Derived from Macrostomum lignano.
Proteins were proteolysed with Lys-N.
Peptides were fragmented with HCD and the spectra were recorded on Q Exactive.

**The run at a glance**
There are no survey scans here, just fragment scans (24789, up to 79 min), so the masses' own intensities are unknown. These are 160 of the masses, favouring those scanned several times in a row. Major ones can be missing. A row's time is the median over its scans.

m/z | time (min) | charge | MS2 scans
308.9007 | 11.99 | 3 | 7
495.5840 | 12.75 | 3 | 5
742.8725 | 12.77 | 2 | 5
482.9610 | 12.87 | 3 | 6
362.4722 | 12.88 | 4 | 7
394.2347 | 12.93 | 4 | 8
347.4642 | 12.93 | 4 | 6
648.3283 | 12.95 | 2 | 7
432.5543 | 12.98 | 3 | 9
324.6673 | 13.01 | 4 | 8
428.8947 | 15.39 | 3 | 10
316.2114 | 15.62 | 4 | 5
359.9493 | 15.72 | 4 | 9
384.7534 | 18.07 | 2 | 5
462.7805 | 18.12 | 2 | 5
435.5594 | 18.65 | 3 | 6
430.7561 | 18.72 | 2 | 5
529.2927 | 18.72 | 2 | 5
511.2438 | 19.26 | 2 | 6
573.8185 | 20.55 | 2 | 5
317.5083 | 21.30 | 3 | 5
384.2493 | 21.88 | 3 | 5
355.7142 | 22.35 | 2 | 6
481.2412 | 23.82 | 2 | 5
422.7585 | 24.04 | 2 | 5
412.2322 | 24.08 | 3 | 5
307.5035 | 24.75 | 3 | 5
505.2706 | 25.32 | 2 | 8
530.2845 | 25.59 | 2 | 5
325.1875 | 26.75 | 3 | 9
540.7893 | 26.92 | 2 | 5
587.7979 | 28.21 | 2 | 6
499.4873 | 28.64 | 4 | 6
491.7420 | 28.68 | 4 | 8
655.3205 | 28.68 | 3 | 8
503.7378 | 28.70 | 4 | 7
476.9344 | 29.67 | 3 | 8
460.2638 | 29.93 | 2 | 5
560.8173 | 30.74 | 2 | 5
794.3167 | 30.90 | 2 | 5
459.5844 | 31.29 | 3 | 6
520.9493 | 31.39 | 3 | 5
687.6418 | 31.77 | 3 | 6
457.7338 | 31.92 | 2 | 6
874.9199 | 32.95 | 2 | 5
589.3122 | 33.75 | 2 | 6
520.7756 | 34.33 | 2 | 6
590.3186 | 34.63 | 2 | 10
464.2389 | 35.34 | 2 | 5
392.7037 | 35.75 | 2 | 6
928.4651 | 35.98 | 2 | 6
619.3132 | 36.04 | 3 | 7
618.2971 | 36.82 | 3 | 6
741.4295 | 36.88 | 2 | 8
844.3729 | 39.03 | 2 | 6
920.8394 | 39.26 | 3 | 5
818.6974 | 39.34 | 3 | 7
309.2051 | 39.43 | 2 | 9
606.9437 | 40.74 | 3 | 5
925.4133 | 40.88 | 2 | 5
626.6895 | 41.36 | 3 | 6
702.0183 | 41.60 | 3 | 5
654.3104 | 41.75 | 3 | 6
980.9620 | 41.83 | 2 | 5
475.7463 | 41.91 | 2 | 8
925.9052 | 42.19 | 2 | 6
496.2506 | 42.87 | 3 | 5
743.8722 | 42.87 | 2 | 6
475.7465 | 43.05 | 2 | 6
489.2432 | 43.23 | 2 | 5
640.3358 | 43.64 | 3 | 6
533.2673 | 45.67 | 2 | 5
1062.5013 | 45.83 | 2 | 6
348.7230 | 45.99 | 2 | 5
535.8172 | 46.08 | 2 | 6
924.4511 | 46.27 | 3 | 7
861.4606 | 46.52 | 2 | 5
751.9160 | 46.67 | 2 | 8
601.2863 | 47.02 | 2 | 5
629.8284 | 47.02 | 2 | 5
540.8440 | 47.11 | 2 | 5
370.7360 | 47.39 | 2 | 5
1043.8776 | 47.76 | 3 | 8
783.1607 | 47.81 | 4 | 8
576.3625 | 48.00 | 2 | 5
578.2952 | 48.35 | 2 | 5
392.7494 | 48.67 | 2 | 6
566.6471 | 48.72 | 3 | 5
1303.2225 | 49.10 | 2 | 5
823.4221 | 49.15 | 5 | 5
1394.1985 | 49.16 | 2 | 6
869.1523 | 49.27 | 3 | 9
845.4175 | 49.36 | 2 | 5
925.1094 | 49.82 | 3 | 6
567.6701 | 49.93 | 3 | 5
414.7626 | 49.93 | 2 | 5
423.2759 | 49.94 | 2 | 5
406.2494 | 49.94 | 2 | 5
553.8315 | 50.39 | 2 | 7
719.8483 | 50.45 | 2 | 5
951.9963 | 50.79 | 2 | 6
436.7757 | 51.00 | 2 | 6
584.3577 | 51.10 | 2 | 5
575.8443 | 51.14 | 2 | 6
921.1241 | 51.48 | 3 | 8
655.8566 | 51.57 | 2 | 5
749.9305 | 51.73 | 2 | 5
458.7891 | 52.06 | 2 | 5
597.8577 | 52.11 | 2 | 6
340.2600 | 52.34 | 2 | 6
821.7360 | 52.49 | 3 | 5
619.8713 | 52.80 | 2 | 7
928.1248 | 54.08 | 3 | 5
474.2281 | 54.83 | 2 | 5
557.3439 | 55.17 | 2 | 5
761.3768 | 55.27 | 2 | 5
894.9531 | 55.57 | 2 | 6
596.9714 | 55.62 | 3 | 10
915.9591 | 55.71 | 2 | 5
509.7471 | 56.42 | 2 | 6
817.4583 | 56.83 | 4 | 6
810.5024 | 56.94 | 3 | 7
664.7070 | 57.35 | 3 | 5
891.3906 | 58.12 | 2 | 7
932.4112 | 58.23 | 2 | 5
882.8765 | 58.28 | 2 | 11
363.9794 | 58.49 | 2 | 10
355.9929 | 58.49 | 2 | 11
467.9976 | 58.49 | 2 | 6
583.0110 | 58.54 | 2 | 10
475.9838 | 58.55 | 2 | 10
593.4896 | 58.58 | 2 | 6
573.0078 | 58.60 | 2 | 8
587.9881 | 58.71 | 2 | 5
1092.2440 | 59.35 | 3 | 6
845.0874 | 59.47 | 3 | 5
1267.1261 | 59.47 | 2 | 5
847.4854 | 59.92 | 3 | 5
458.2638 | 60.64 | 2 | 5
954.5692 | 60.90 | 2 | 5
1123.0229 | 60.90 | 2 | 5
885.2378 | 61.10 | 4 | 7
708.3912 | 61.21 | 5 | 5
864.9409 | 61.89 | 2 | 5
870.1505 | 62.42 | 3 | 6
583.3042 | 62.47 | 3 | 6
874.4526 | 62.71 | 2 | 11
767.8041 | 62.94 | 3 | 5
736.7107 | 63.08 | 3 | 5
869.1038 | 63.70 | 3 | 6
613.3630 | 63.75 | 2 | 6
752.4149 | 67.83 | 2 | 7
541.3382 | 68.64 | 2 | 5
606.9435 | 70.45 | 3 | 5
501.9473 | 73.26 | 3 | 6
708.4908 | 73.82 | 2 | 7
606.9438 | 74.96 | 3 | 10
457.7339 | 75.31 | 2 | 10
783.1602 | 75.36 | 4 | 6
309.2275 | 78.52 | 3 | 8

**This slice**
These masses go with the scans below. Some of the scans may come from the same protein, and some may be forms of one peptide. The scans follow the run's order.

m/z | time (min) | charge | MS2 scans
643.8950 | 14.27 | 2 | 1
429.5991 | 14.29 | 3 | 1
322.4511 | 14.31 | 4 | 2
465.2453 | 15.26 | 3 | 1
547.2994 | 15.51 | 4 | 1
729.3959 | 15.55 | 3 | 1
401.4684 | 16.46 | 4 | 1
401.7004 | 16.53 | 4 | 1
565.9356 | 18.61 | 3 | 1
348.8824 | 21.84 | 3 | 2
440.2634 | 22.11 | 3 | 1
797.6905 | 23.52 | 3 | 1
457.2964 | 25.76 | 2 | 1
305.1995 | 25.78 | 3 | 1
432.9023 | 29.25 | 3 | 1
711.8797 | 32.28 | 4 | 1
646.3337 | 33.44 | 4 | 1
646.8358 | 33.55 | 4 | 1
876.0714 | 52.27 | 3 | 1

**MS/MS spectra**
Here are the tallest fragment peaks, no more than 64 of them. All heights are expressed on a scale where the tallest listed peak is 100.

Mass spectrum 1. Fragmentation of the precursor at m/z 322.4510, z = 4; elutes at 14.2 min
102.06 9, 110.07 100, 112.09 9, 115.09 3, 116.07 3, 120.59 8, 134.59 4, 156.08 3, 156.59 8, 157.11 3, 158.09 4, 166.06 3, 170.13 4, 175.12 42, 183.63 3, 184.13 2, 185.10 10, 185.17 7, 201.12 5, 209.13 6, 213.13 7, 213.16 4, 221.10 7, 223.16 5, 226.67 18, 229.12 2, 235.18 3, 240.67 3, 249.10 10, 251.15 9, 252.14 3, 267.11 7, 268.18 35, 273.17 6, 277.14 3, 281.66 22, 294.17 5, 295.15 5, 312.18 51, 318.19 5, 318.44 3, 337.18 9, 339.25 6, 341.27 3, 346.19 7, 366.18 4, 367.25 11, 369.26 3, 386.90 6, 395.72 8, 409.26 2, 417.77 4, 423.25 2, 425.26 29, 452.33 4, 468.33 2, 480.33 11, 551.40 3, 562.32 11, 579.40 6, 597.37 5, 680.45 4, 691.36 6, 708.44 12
Fragment ions:
imm(H): 110.07
y2: 312.18
y1: 175.12
b2-NH3: 268.18
y3: 425.26
y4++: 281.66
b6-NH3: 708.44
b4-NH3: 480.33
y4: 562.32
b3-NH3: 367.25
EH-H2O internal: 249.10
HI internal: 251.15
y5-H2O++: 337.18
imm(E): 102.06
imm(R-NH3): 112.09
y2++: 156.59
y6++: 395.72
VL-CO internal: 185.17
EH internal: 267.11
y5++: 346.19
y3++: 213.13
y5: 691.36
y9+++: 386.90
b5-NH3: 579.40
y2-H2O: 294.17
y2-NH3: 295.15
HI-CO internal: 223.16
VE-CO internal: 201.12
prec-NH3++++: 318.19
b2-NH3++: 134.59
VEH internal: 366.18
y1-NH3: 158.09
VL internal: 213.16
y1-H2O: 157.11
b4-NH3++: 240.67
prec-NH3++++ isotope: 318.44
RVL internal: 369.26
b3-H2O++: 183.63
b3-NH3++: 184.13
b7-NH3++: 423.25
VE internal: 229.12
RVLV internal: 468.33
Rank 1: KRVLVEHIHR - confident
From: Ribosomal protein L19 (A0A1I8I4W7)

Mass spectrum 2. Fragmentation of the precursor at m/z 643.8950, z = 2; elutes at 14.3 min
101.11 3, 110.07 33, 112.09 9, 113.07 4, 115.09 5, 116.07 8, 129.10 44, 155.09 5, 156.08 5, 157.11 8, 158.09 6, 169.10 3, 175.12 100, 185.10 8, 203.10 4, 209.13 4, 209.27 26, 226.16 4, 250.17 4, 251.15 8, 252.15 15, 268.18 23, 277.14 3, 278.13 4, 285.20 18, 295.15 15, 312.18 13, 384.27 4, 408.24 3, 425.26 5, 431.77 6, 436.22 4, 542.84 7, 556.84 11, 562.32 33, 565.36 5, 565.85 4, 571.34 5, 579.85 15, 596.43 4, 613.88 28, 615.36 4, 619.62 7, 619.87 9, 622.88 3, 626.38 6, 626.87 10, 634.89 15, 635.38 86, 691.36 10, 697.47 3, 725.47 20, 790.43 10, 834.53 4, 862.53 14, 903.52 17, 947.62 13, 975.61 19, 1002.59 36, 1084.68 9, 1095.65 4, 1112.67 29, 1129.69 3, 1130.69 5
Same neutral mass as scan 1, in a different charge state and at about the same time. Recurring here: scan 1's y1, y2, y3, y4 and y5.
Fragment ions:
y1: 175.12
prec-NH3++: 635.38
y8: 1002.59
y4: 562.32
imm(H): 110.07
b9: 1112.67
b2-NH3: 268.18
b6: 725.47
b8: 975.61
b2: 285.20
y7: 903.52
y2-NH3: 295.15
prec-H2O++: 634.89
y9++: 579.85
b7: 862.53
y2: 312.18
a8: 947.62
b9++: 556.84
y6: 790.43
y5: 691.36
imm(R-NH3): 112.09
a9: 1084.68
y1-H2O: 157.11
HI internal: 251.15
y1-NH3: 158.09
b7++: 431.77
y9-NH3++: 571.34
y3: 425.26
b5: 596.43
a7: 834.53
b3: 384.27
b9-NH3: 1095.65
a6: 697.47
y3-NH3: 408.24
a1: 101.11
Rank 1: KRVLVEHIHR - confident
From: Ribosomal protein L19 (A0A1I8I4W7)

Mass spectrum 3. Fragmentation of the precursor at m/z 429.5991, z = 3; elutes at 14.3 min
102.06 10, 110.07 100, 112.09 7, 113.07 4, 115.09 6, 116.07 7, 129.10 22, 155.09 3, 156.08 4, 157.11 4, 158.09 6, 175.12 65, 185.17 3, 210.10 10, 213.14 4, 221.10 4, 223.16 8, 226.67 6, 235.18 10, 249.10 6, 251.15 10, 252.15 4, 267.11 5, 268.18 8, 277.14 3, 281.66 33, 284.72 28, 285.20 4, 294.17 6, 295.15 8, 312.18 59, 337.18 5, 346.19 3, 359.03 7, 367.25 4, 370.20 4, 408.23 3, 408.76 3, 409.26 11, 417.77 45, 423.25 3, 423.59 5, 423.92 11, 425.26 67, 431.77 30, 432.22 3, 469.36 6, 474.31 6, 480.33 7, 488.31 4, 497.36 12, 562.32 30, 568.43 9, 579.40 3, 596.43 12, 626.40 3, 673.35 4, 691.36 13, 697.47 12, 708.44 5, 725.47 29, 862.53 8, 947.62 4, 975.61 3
Same neutral mass as scan 2, in a different charge state and at about the same time. The peaks in common include that scan's b7, b7++, b8, y1, y2, y3, y4 and y5.
Fragment ions:
imm(H): 110.07
y3: 425.26
y1: 175.12
y2: 312.18
y4++: 281.66
y4: 562.32
b7++: 431.77
b6: 725.47
y5: 691.36
b5: 596.43
a6: 697.47
b4: 497.36
prec-NH3+++: 423.92
HI internal: 251.15
imm(E): 102.06
a5: 568.43
HI-CO internal: 223.16
b7: 862.53
y2-NH3: 295.15
b2-NH3: 268.18
imm(R-NH3): 112.09
b4-NH3: 480.33
a4: 469.36
EH-H2O internal: 249.10
y2-H2O: 294.17
y1-NH3: 158.09
b6-NH3: 708.44
prec-H2O+++: 423.59
y5-H2O++: 337.18
EH internal: 267.11
a8: 947.62
b2: 285.20
y5-H2O: 673.35
b8++: 488.31
y3++: 213.14
y1-H2O: 157.11
b3-NH3: 367.25
y3-NH3: 408.23
b5-NH3: 579.40
y5++: 346.19
b8: 975.61
b7-NH3++: 423.25
Rank 1: KRVLVEHIHR - confident
From: Ribosomal protein L19 (A0A1I8I4W7)

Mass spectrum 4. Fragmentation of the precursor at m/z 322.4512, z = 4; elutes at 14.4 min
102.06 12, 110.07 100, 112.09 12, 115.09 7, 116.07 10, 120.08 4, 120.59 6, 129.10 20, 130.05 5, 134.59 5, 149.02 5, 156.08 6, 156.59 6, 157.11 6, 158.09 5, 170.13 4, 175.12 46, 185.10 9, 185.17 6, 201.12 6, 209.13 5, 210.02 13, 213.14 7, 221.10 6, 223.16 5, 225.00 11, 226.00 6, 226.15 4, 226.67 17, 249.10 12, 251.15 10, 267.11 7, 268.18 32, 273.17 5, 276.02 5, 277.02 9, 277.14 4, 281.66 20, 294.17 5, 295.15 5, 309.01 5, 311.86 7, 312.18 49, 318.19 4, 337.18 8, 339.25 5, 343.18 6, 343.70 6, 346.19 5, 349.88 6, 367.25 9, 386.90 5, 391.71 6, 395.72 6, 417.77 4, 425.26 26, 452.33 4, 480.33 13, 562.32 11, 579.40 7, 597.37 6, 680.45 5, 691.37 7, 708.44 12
The same neutral mass as scan 3, at another charge and at about the same time. The peaks in common include that scan's y1, y2, y3, y3++, y4, y4++, y5 and y5++.
Fragment ions:
imm(H): 110.07
y2: 312.18
y1: 175.12
b2-NH3: 268.18
y3: 425.26
y4++: 281.66
b4-NH3: 480.33
imm(E): 102.06
imm(R-NH3): 112.09
b6-NH3: 708.44
EH-H2O internal: 249.10
y4: 562.32
HI internal: 251.15
b3-NH3: 367.25
y5-H2O++: 337.18
EH internal: 267.11
b5-NH3: 579.40
y5: 691.37
y3++: 213.14
y2++: 156.59
y6++: 395.72
y1-H2O: 157.11
y9+++: 386.90
y2-NH3: 295.15
y5++: 346.19
y1-NH3: 158.09
HI-CO internal: 223.16
y2-H2O: 294.17
b2-NH3++: 134.59
prec-NH3++++: 318.19
Rank 1: KRVLVEHIHR - confident
From: Ribosomal protein L19 (A0A1I8I4W7)

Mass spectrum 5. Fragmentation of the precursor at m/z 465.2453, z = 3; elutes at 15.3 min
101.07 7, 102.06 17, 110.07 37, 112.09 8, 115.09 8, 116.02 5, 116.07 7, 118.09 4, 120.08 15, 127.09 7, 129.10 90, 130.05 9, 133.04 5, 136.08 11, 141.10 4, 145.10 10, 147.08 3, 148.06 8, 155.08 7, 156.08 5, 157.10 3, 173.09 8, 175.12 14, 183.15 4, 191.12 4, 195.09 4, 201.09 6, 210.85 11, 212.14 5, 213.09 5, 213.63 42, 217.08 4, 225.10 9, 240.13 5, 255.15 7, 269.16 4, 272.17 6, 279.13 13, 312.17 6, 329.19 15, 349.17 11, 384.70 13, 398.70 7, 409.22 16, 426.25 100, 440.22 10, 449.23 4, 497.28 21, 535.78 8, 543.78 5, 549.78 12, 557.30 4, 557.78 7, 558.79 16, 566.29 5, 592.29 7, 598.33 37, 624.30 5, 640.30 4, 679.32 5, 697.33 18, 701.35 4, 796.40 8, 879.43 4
Fragment ions:
y4: 426.25
GV-CO internal: 129.10
y4++: 213.63
y6: 598.33
imm(H): 110.07
y5: 497.28
b7: 697.33
imm(E): 102.06
y4-NH3: 409.22
y3: 329.19
y1: 175.12
b7++: 349.17
TA-CO internal: 145.10
SH internal: 225.10
b8: 796.40
TA internal: 173.09
imm(R-NH3): 112.09
PG internal: 155.08
b8++: 398.70
y2-NH3: 255.15
PG-CO internal: 127.09
y3-NH3: 312.17
EA internal: 201.09
y2: 272.17
b7-H2O: 679.32
b9++: 449.23
SE internal: 217.08
b9-H2O: 879.43
b6: 640.30
GV internal: 157.10
Rank 1: KSHSEAGVTAPGPR - confident
From: C2H2-type domain-containing protein (BOX15_Mlig020568g2, A0A267GAR8)

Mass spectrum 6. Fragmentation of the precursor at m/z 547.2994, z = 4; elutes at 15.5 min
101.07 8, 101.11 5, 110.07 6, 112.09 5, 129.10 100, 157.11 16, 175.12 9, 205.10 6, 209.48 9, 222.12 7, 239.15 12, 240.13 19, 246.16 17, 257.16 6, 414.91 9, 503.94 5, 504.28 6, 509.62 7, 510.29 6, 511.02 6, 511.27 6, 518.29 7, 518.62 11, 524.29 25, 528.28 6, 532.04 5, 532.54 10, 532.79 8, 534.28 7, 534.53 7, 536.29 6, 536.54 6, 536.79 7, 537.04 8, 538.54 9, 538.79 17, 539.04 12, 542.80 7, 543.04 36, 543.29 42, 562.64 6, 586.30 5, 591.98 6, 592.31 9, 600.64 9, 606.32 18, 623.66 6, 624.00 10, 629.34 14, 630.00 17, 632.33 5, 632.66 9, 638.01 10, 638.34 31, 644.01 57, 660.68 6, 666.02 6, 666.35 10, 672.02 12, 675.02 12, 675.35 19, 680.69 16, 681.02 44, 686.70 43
Fragment ions:
y16+++: 644.01
y17+++: 686.70
prec-NH3++++ isotope: 543.29
prec-NH3++++: 543.04
y13+++: 524.29
b2-NH3: 240.13
y15+++: 606.32
y2: 246.16
y1-H2O: 157.11
b2-H2O: 239.15
y1: 175.12
y10+++: 414.91
imm(Q): 101.07
prec-H2O++++: 542.80
b2: 257.16
y14+++: 562.64
a1: 101.11
b10++: 586.30
imm(R-NH3): 112.09
Rank 1: KQLMDQAEARRTRAREAR - confident
From: Ribosomal protein L19 (A0A1I8I4W7)

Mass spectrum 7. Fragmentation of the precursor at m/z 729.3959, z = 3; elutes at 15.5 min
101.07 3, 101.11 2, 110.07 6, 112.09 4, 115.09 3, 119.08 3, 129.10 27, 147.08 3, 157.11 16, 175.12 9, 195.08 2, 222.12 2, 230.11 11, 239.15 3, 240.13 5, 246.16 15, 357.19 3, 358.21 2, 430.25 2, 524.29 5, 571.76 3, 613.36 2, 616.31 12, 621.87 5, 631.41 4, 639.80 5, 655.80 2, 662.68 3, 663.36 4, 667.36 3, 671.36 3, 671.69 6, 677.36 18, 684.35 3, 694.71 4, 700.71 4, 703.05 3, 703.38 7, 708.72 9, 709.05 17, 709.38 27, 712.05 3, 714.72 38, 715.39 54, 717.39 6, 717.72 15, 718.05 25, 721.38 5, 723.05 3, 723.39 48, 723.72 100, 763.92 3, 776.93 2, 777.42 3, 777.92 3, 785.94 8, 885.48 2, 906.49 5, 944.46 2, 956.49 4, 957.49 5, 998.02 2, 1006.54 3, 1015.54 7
Fragment ions:
prec-NH3+++: 723.72
prec-H2O+++: 723.39
y1-H2O: 157.11
y2: 246.16
b5: 616.31
y1: 175.12
y13++: 785.94
b15++: 906.49
y10++: 621.87
b2-NH3: 240.13
imm(R-NH3): 112.09
y3-H2O: 357.19
y13-NH3++ isotope: 777.92
b17++: 1006.54
y13-NH3++: 777.42
b2-H2O: 239.15
imm(Q): 101.07
y13-H2O++: 776.93
y10-NH3++: 613.36
a1: 101.11
y7++: 430.25
b17-NH3++: 998.02
Rank 1: KQLMDQAEARRTRAREAR - fairly confident
From: Ribosomal protein L19 (A0A1I8I4W7)

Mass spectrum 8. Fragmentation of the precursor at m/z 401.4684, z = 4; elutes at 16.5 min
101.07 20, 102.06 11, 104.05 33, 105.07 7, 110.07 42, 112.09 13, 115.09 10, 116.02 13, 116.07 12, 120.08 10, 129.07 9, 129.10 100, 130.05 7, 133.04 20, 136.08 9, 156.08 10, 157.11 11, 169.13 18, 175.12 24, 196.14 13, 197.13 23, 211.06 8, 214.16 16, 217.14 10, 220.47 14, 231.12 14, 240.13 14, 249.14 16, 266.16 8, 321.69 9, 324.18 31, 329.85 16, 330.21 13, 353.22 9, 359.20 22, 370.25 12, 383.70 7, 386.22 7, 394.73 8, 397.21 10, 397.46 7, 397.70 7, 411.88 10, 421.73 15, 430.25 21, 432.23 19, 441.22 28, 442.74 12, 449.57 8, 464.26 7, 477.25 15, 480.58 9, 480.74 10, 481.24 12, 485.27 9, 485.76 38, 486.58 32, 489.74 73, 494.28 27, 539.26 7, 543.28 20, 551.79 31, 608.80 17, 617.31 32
Against scan 7, this peptide measures about 583.32 Da lighter. Recurring here: that scan's y1. Moved by the same mass, divided by the ion's charge: scan 7's y10++ to 330.21 (y5++ here), y13++ to 494.28 (y8++ here).
Fragment ions:
y8-NH3++: 485.76
imm(M): 104.05
y10++: 617.31
y9++: 551.79
y8++: 494.28
y1: 175.12
y7++: 430.25
imm(Q): 101.07
y9-NH3++: 543.28
y10-NH3++: 608.80
y8+++: 329.85
y7-NH3++: 421.73
b2-NH3: 240.13
y5+++: 220.47
y5++: 330.21
imm(R-NH3): 112.09
b3: 370.25
y1-H2O: 157.11
imm(E): 102.06
prec-NH3++++: 397.21
y10+++: 411.88
y5-NH3++: 321.69
b3-NH3: 353.22
y8-H2O++: 485.27
y11+++: 449.57
y6++: 394.73
prec-NH3++++ isotope: 397.46
y6-NH3++: 386.22
Rank 1: KQLMDQAEARRTR - confident
From: Ribosomal protein L19 (A0A1I8I4W7)

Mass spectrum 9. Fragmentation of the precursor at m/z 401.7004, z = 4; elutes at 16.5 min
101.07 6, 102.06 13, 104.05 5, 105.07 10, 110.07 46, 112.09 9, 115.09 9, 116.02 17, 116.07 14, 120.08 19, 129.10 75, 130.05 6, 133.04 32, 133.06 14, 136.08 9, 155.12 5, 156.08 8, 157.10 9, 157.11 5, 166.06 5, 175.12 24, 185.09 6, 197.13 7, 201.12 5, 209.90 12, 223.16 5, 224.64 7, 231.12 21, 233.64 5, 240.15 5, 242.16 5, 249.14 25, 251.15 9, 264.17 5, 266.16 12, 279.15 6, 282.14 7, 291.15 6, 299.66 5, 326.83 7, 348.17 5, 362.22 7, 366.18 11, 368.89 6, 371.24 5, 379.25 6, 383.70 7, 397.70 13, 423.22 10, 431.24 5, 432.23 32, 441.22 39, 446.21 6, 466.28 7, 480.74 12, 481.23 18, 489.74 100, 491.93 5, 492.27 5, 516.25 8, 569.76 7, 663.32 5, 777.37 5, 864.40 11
Fragment ions:
y8++: 489.74
imm(H): 110.07
y7++: 441.22
imm(C(cam)): 133.04
b2-NH3: 249.14
imm(F): 120.08
y8-NH3++: 481.23
y6++: 397.70
y8-H2O++: 480.74
b2: 266.16
y7-NH3: 864.40
imm(R-NH3): 112.09
HL internal: 251.15
PS-CO internal: 157.10
y4-NH3: 516.25
y9++: 569.76
b4-H2O++: 224.64
b3-NH3: 362.22
y8+++: 326.83
b4: 466.28
PS internal: 185.09
b3: 379.25
PSNF internal: 446.21
b4++: 233.64
LS internal: 201.12
y6-NH3: 777.37
y5-NH3: 663.32
HL-CO internal: 223.16
Rank 1: KHLSC[Carbamidomethyl]PSNFSRRD - confident
From: Uncharacterized protein (BOX15_Mlig016097g2, A0A267E6R9)

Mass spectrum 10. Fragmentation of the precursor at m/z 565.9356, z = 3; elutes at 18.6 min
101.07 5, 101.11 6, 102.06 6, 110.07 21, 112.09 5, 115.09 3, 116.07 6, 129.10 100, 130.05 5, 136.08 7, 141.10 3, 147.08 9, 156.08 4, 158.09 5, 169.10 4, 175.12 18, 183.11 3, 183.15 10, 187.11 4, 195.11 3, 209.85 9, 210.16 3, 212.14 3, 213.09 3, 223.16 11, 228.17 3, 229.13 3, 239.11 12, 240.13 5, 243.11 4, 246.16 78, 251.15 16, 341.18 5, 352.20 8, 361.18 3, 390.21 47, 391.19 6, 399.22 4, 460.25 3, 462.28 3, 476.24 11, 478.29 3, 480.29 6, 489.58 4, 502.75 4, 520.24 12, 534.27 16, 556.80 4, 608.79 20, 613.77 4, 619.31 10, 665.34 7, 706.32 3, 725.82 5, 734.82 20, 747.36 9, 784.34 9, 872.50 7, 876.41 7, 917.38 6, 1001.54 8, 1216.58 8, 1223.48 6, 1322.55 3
Fragment ions:
y2: 246.16
y6++: 390.21
y12++: 734.82
y1: 175.12
DYRV internal: 534.27
y8++: 476.24
y13++: 784.34
imm(Y): 136.08
a1: 101.11
b8: 917.38
b12++: 725.82
imm(Q): 101.07
y1-NH3: 158.09
imm(R-NH3): 112.09
y10++: 613.77
y2-NH3: 229.13
b2: 228.17
b2-H2O: 210.16
y4: 460.25
y3: 361.18
Rank 1: KVNQC[Carbamidomethyl]DGDYRVDAR - confident
From: Coatomer subunit delta (A0A1I8HA26)
Looks chimeric with: KTHLPDKEQVESER, 3+, precursor 565.96. Ions: y3 391.19, b4 480.29, y4 520.24, y5 619.31, y6 747.36, y7 876.41, y10 1216.58

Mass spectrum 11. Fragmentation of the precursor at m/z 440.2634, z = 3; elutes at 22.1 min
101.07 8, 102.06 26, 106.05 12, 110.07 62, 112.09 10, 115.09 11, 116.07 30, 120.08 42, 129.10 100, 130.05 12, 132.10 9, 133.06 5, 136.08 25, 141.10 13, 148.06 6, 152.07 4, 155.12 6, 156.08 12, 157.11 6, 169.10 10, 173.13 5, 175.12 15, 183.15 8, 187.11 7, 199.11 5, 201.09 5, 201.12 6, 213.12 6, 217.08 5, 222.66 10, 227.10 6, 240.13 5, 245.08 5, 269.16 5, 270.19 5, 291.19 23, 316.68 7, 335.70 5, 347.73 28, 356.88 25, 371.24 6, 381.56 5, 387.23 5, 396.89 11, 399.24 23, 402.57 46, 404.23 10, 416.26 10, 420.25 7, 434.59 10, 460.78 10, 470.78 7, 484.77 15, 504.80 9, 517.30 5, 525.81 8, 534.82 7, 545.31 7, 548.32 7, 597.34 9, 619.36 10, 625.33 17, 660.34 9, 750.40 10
Fragment ions:
imm(H): 110.07
y5++: 347.73
imm(E): 102.06
y4++: 291.19
b3: 399.24
b5: 625.33
imm(R-NH3): 112.09
prec-NH3+++: 434.59
y7++: 460.78
a5: 597.34
y1: 132.10
b8++: 525.81
a3: 371.24
b4-NH3++: 240.13
y2: 269.16
b8-NH3++: 517.30
b2: 270.19
Rank 1: RLEPELRRHI - confident
From: C2H2-type domain-containing protein (BOX15_Mlig020568g2, A0A267GAR8)

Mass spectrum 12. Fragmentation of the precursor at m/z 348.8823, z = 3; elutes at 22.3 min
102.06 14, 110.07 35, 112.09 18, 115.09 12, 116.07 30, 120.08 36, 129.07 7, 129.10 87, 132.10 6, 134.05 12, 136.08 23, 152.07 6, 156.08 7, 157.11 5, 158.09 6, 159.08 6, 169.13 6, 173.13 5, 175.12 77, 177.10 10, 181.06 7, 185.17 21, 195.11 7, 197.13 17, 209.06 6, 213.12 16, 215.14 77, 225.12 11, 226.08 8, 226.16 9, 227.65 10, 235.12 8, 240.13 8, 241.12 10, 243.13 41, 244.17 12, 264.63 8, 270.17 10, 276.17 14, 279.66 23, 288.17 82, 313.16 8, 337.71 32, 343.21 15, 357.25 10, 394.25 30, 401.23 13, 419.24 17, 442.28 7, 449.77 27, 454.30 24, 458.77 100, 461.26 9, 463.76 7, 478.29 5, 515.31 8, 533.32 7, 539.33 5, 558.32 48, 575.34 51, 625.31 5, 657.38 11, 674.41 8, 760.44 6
Fragment ions:
y7++: 458.77
y1-H2O: 129.10
y5++: 337.71
y6++: 394.25
b7++: 449.77
imm(R-NH3): 112.09
prec-NH3+++: 343.21
imm(E): 102.06
y5-NH3: 657.38
b2-NH3: 241.12
y5: 674.41
b2-H2O: 240.13
Rank 1: KELRSQRK - fairly confident
From: USP domain-containing protein (A0A1I8J0Q6)

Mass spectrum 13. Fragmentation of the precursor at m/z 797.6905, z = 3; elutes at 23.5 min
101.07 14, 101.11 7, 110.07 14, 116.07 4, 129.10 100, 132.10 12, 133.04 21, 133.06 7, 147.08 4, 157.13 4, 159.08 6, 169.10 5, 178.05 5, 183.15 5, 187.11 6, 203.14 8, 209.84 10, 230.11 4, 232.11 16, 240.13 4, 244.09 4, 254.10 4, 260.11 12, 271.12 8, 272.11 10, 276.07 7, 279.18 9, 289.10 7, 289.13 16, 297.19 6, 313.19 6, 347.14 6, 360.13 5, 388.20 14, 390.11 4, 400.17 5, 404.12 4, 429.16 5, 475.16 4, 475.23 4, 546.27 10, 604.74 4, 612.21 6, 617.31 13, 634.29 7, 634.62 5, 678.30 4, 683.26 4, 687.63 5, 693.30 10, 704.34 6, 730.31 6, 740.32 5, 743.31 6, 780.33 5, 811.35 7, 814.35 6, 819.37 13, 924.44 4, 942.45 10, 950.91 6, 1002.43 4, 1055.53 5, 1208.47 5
Fragment ions:
imm(C(cam)): 133.04
b2: 289.13
imm(H): 110.07
b3: 388.20
imm(Q): 101.07
b6: 617.31
b8: 819.37
y1: 132.10
y8: 942.45
b5: 546.27
b2-NH3: 272.11
b2-H2O: 271.12
y2: 203.14
a1: 101.11
b17++: 950.91
y6: 743.31
C[Carbamidomethyl]VS internal: 347.14
y3-H2O: 313.19
b7: 704.34
y7: 814.35
C[Carbamidomethyl]QA internal: 360.13
y9: 1055.53
b11: 1208.47
b11++: 604.74
DC[Carbamidomethyl]N internal: 390.11
DC[Carbamidomethyl]QA internal: 475.16
DC[Carbamidomethyl]Q internal: 404.12
y18++: 1002.43
SAA internal: 230.11
y8-H2O: 924.44
b4: 475.23
Rank 1: KC[Carbamidomethyl]VSAASDC[Carbamidomethyl]NDQIKAHDC[Carbamidomethyl]QAI - confident
From: Uncharacterized protein (BOX15_Mlig016097g2, A0A267E6R9)

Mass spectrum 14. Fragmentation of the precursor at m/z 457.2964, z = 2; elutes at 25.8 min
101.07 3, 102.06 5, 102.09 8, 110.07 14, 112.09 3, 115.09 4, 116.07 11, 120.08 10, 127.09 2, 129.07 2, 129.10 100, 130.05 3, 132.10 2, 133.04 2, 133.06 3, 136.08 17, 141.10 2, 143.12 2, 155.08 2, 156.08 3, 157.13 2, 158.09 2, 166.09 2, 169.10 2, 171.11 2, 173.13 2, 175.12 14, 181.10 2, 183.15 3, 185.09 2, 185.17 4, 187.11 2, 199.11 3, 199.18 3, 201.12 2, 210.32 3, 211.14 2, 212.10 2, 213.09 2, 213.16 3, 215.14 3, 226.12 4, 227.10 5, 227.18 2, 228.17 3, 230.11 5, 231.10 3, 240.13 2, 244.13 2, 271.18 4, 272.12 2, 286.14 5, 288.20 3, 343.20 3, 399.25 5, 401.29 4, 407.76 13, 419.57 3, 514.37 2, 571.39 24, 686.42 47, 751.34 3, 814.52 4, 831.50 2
Fragment ions:
y6: 686.42
y5: 571.39
y1: 175.12
y7++: 407.76
y7-NH3++: 399.25
DGL internal: 286.14
y3: 401.29
y2-NH3: 271.18
y7: 814.52
b2: 228.17
imm(R-NH3): 112.09
y2: 288.20
b3: 343.20
b2-NH3: 211.14
y1-NH3: 158.09
y4: 514.37
Rank 1: VKDGLIIR - confident
From: Ribosomal protein L19 (A0A1I8I4W7)

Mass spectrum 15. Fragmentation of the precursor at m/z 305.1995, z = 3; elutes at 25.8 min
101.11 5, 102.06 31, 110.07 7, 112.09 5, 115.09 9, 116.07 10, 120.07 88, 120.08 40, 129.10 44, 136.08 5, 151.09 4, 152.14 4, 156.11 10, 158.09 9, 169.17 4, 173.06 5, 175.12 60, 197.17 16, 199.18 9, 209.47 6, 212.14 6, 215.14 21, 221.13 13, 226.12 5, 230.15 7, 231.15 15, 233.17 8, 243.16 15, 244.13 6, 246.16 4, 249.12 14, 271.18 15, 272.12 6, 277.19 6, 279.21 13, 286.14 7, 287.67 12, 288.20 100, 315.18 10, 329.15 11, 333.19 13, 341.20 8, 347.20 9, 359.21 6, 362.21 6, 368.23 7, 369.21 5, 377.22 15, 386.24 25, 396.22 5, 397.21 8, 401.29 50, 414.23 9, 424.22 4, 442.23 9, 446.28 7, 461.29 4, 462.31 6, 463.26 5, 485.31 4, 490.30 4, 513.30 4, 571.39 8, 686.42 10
Same neutral mass as scan 14, in a different charge state and at about the same time. Shared peaks include that scan's y1, y2, y3, y5 and y6.
Fragment ions:
y2: 288.20
y1: 175.12
y3: 401.29
y2-NH3: 271.18
y6: 686.42
KDGL internal: 414.23
y1-NH3: 158.09
y5: 571.39
DGL internal: 286.14
imm(K): 101.11
imm(R-NH3): 112.09
a5: 485.31
b5: 513.30
Rank 1: VKDGLIIR - confident
From: Ribosomal protein L19 (A0A1I8I4W7)

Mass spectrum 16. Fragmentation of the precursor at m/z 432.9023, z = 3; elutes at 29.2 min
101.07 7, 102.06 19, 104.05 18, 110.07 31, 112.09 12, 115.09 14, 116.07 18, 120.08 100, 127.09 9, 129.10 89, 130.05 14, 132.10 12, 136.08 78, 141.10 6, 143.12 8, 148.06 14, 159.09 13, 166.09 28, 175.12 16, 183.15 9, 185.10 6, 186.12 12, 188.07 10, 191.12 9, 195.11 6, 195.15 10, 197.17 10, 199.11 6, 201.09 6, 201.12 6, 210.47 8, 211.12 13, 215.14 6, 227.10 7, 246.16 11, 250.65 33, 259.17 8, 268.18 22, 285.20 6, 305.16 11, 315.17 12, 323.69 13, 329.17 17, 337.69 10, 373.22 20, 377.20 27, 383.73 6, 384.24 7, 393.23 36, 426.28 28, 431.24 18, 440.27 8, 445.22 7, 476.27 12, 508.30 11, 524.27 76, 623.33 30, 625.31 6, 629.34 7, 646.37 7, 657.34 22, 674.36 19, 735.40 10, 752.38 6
Fragment ions:
imm(F): 120.08
imm(Y): 136.08
y4: 524.27
y3: 393.23
y5: 623.33
y1: 166.09
b2-NH3: 268.18
b5-NH3: 657.34
imm(E): 102.06
b5: 674.36
imm(M): 104.05
b3-NH3: 431.24
b5-NH3++: 329.17
imm(R-NH3): 112.09
y2-NH3: 305.16
b5++: 337.69
PE internal: 227.10
a5: 646.37
b2: 285.20
y6: 752.38
PE-CO internal: 199.11
Rank 1: KRYPEVMARF - confident
From: Uncharacterized protein (BOX15_Mlig016097g2, A0A267E6R9)

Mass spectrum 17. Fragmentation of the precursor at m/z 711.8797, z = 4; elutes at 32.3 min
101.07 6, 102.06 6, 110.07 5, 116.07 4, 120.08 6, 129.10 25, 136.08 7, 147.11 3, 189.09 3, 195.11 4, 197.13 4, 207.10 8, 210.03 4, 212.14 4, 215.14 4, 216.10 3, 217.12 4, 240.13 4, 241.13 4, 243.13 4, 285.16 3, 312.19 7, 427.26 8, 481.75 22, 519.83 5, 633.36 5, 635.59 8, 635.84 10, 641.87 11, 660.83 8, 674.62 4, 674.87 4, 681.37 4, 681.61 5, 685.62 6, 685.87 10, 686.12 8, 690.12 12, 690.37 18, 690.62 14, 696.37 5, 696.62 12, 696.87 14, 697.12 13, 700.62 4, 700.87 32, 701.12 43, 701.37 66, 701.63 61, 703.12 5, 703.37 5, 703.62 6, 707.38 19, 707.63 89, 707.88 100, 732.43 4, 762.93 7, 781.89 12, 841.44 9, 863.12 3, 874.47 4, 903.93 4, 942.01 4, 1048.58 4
Fragment ions: nothing assigned
Rank 1: unassigned

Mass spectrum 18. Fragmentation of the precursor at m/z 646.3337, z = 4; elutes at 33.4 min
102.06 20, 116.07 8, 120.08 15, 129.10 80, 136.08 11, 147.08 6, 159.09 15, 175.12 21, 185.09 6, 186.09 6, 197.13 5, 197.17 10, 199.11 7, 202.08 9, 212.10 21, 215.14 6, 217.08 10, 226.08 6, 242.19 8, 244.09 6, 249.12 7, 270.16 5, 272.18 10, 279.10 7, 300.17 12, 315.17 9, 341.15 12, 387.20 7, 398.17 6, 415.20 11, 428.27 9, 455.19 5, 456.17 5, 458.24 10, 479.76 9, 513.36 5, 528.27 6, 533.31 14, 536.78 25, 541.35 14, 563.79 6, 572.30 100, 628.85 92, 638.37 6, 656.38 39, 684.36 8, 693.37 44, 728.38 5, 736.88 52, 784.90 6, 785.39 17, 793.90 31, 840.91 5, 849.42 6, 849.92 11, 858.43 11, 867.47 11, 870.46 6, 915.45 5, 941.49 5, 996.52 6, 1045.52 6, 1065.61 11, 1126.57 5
Fragment ions:
y10++: 572.30
y11++: 628.85
y13++: 736.88
y12++: 693.37
b5: 656.38
y14++: 793.90
y9++: 536.78
PN internal: 212.10
y1: 175.12
imm(E): 102.06
y14-NH3++: 785.39
imm(W): 159.09
b4: 541.35
PNE internal: 341.15
IW internal: 300.17
y15++: 858.43
WLD internal: 415.20
b7: 867.47
y15-NH3++: 849.92
IW-CO internal: 272.18
SE internal: 217.08
NS internal: 202.08
y8++: 479.76
b3: 428.27
y12-H2O++: 684.36
b2: 242.19
b8: 996.52
AN internal: 186.09
NE internal: 244.09
y14-H2O++: 784.90
y10-NH3++: 563.79
y7-NH3: 870.46
NE-H2O internal: 226.08
y9-NH3++: 528.27
y15-H2O++: 849.42
b5-H2O: 638.37
a4: 513.36
y8-NH3: 941.49
y16++: 915.45
y10-NH3: 1126.57
PNEN internal: 455.19
DPNE internal: 456.17
y13-NH3++: 728.38
Rank 1: KIWLDPNENSEIANANSRQNIR - confident
From: Ribosomal protein L19 (A0A1I8I4W7)

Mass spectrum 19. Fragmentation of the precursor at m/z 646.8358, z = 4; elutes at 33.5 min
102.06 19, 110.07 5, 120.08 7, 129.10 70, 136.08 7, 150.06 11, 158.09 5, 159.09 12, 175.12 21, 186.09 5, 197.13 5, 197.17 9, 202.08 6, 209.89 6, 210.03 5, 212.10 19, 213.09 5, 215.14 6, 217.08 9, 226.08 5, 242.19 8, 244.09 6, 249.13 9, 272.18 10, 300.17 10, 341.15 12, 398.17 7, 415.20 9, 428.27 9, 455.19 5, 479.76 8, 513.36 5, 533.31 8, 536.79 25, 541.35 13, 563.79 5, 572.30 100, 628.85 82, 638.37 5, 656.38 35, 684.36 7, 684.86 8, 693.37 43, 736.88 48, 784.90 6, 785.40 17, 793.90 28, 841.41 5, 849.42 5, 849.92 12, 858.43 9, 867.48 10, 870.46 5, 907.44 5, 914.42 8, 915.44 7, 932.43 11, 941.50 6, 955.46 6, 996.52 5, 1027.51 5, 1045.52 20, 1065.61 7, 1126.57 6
Fragment ions:
y10++: 572.30
y11++: 628.85
y13++: 736.88
y12++: 693.37
b5: 656.38
y14++: 793.90
y9++: 536.79
y1: 175.12
imm(E): 102.06
PN internal: 212.10
y14-NH3++: 785.40
b4: 541.35
PNE internal: 341.15
imm(W): 159.09
y15-NH3++: 849.92
IW-CO internal: 272.18
b7: 867.48
IW internal: 300.17
SE internal: 217.08
b3: 428.27
WLD internal: 415.20
y15++: 858.43
y12-H2O++ isotope: 684.86
b2: 242.19
y8++: 479.76
y12-H2O++: 684.36
y16++: 915.44
y10-NH3: 1126.57
y14-H2O++: 784.90
NS internal: 202.08
y17-NH3++: 955.46
y8-NH3: 941.50
NE internal: 244.09
b5-H2O: 638.37
y10-NH3++: 563.79
b8: 996.52
y7-NH3: 870.46
y1-NH3: 158.09
PNEN internal: 455.19
DP internal: 213.09
a4: 513.36
NE-H2O internal: 226.08
AN internal: 186.09
y15-H2O++: 849.42
Rank 1: KIWLDPNENSEIANANSRQNIR via the M+2 peak - confident
From: Ribosomal protein L19 (A0A1I8I4W7)

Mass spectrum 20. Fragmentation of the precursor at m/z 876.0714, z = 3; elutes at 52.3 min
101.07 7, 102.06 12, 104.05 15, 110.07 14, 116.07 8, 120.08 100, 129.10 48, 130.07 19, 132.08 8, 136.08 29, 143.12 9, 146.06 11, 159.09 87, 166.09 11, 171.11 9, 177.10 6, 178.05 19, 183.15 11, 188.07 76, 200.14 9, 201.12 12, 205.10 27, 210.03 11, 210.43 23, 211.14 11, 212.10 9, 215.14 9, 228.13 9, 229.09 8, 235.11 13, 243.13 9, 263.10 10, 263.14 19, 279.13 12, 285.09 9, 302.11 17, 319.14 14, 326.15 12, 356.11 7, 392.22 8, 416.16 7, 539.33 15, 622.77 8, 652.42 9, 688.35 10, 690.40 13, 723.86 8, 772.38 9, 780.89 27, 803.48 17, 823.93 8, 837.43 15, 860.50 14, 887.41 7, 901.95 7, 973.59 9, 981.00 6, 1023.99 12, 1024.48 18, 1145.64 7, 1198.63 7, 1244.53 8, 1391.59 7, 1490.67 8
Fragment ions:
imm(F): 120.08
imm(W): 159.09
imm(Y): 136.08
b14++: 780.89
y1: 205.10
b18++ isotope: 1024.48
b6: 803.48
y2-NH3: 302.11
b15++: 837.43
b7: 860.50
y2: 319.14
DF-CO internal: 235.11
b5: 690.40
imm(E): 102.06
b18++: 1023.99
DF internal: 263.10
b12++: 688.35
EL-CO internal: 215.14
EL internal: 243.13
NI internal: 228.13
LG internal: 171.11
NI-CO internal: 200.14
b8: 973.59
LG-CO internal: 143.12
b14-NH3++: 772.38
b13++: 723.86
NN internal: 229.09
b16++: 901.95
b10: 1145.64
y3-NH3: 416.16
Rank 1: KRIYELGLGDDDANIEEDFNNW - confident
From: NADPH--cytochrome P450 reductase (A0A1I8H918)

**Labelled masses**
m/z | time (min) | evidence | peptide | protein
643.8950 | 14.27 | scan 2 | KRVLVEHIHR | Ribosomal protein L19 (A0A1I8I4W7)
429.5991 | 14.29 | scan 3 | KRVLVEHIHR | Ribosomal protein L19 (A0A1I8I4W7)
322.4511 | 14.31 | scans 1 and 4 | KRVLVEHIHR | Ribosomal protein L19 (A0A1I8I4W7)
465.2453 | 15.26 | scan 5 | KSHSEAGVTAPGPR | C2H2-type domain-containing protein (A0A267GAR8)
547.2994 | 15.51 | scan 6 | KQLMDQAEARRTRAREAR | Ribosomal protein L19 (A0A1I8I4W7)
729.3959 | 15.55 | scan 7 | KQLMDQAEARRTRAREAR | Ribosomal protein L19 (A0A1I8I4W7)
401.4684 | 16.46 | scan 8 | KQLMDQAEARRTR | Ribosomal protein L19 (A0A1I8I4W7)
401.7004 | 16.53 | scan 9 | KHLSC[Carbamidomethyl]PSNFSRRD | Uncharacterized protein (A0A267E6R9)
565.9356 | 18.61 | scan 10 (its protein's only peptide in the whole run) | KVNQC[Carbamidomethyl]DGDYRVDAR | Coatomer subunit delta (A0A1I8HA26) (rests on one peptide)
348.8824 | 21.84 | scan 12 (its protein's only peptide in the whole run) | KELRSQRK | USP domain-containing protein (A0A1I8J0Q6) (rests on one peptide)
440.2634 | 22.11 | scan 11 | RLEPELRRHI | C2H2-type domain-containing protein (A0A267GAR8)
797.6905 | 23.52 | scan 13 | KC[Carbamidomethyl]VSAASDC[Carbamidomethyl]NDQIKAHDC[Carbamidomethyl]QAI | Uncharacterized protein (A0A267E6R9)
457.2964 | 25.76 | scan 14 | VKDGLIIR | Ribosomal protein L19 (A0A1I8I4W7)
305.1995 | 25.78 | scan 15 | VKDGLIIR | Ribosomal protein L19 (A0A1I8I4W7)
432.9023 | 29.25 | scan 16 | KRYPEVMARF | Uncharacterized protein (A0A267E6R9)
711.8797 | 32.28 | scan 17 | not assigned | -
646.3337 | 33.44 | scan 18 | KIWLDPNENSEIANANSRQNIR | Ribosomal protein L19 (A0A1I8I4W7)
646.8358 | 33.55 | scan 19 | KIWLDPNENSEIANANSRQNIR via the M+2 peak | Ribosomal protein L19 (A0A1I8I4W7)
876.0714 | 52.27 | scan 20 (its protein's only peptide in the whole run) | KRIYELGLGDDDANIEEDFNNW | NADPH--cytochrome P450 reductase (A0A1I8H918) (rests on one peptide)

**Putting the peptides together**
- Scans 1, 2, 3, 4, 6, 7, 8, 14, 15, 18 and 19: 5 peptides of Ribosomal protein L19 (A0A1I8I4W7). These scans cover residues 1576-1597, 1600-1607, 1690-1699 and 1708-1725 of its 2289 residues.
- Scans 5 and 11: 2 peptides of C2H2-type domain-containing protein (BOX15_Mlig020568g2, A0A267GAR8). These scans cover residues 956-969 and 1240-1249 of its 1513 residues.
- Scans 9, 13 and 16: 3 peptides of Uncharacterized protein (BOX15_Mlig016097g2, A0A267E6R9). These scans cover residues 162-171, 2950-2962 and 5229-5249 of its 5270 residues.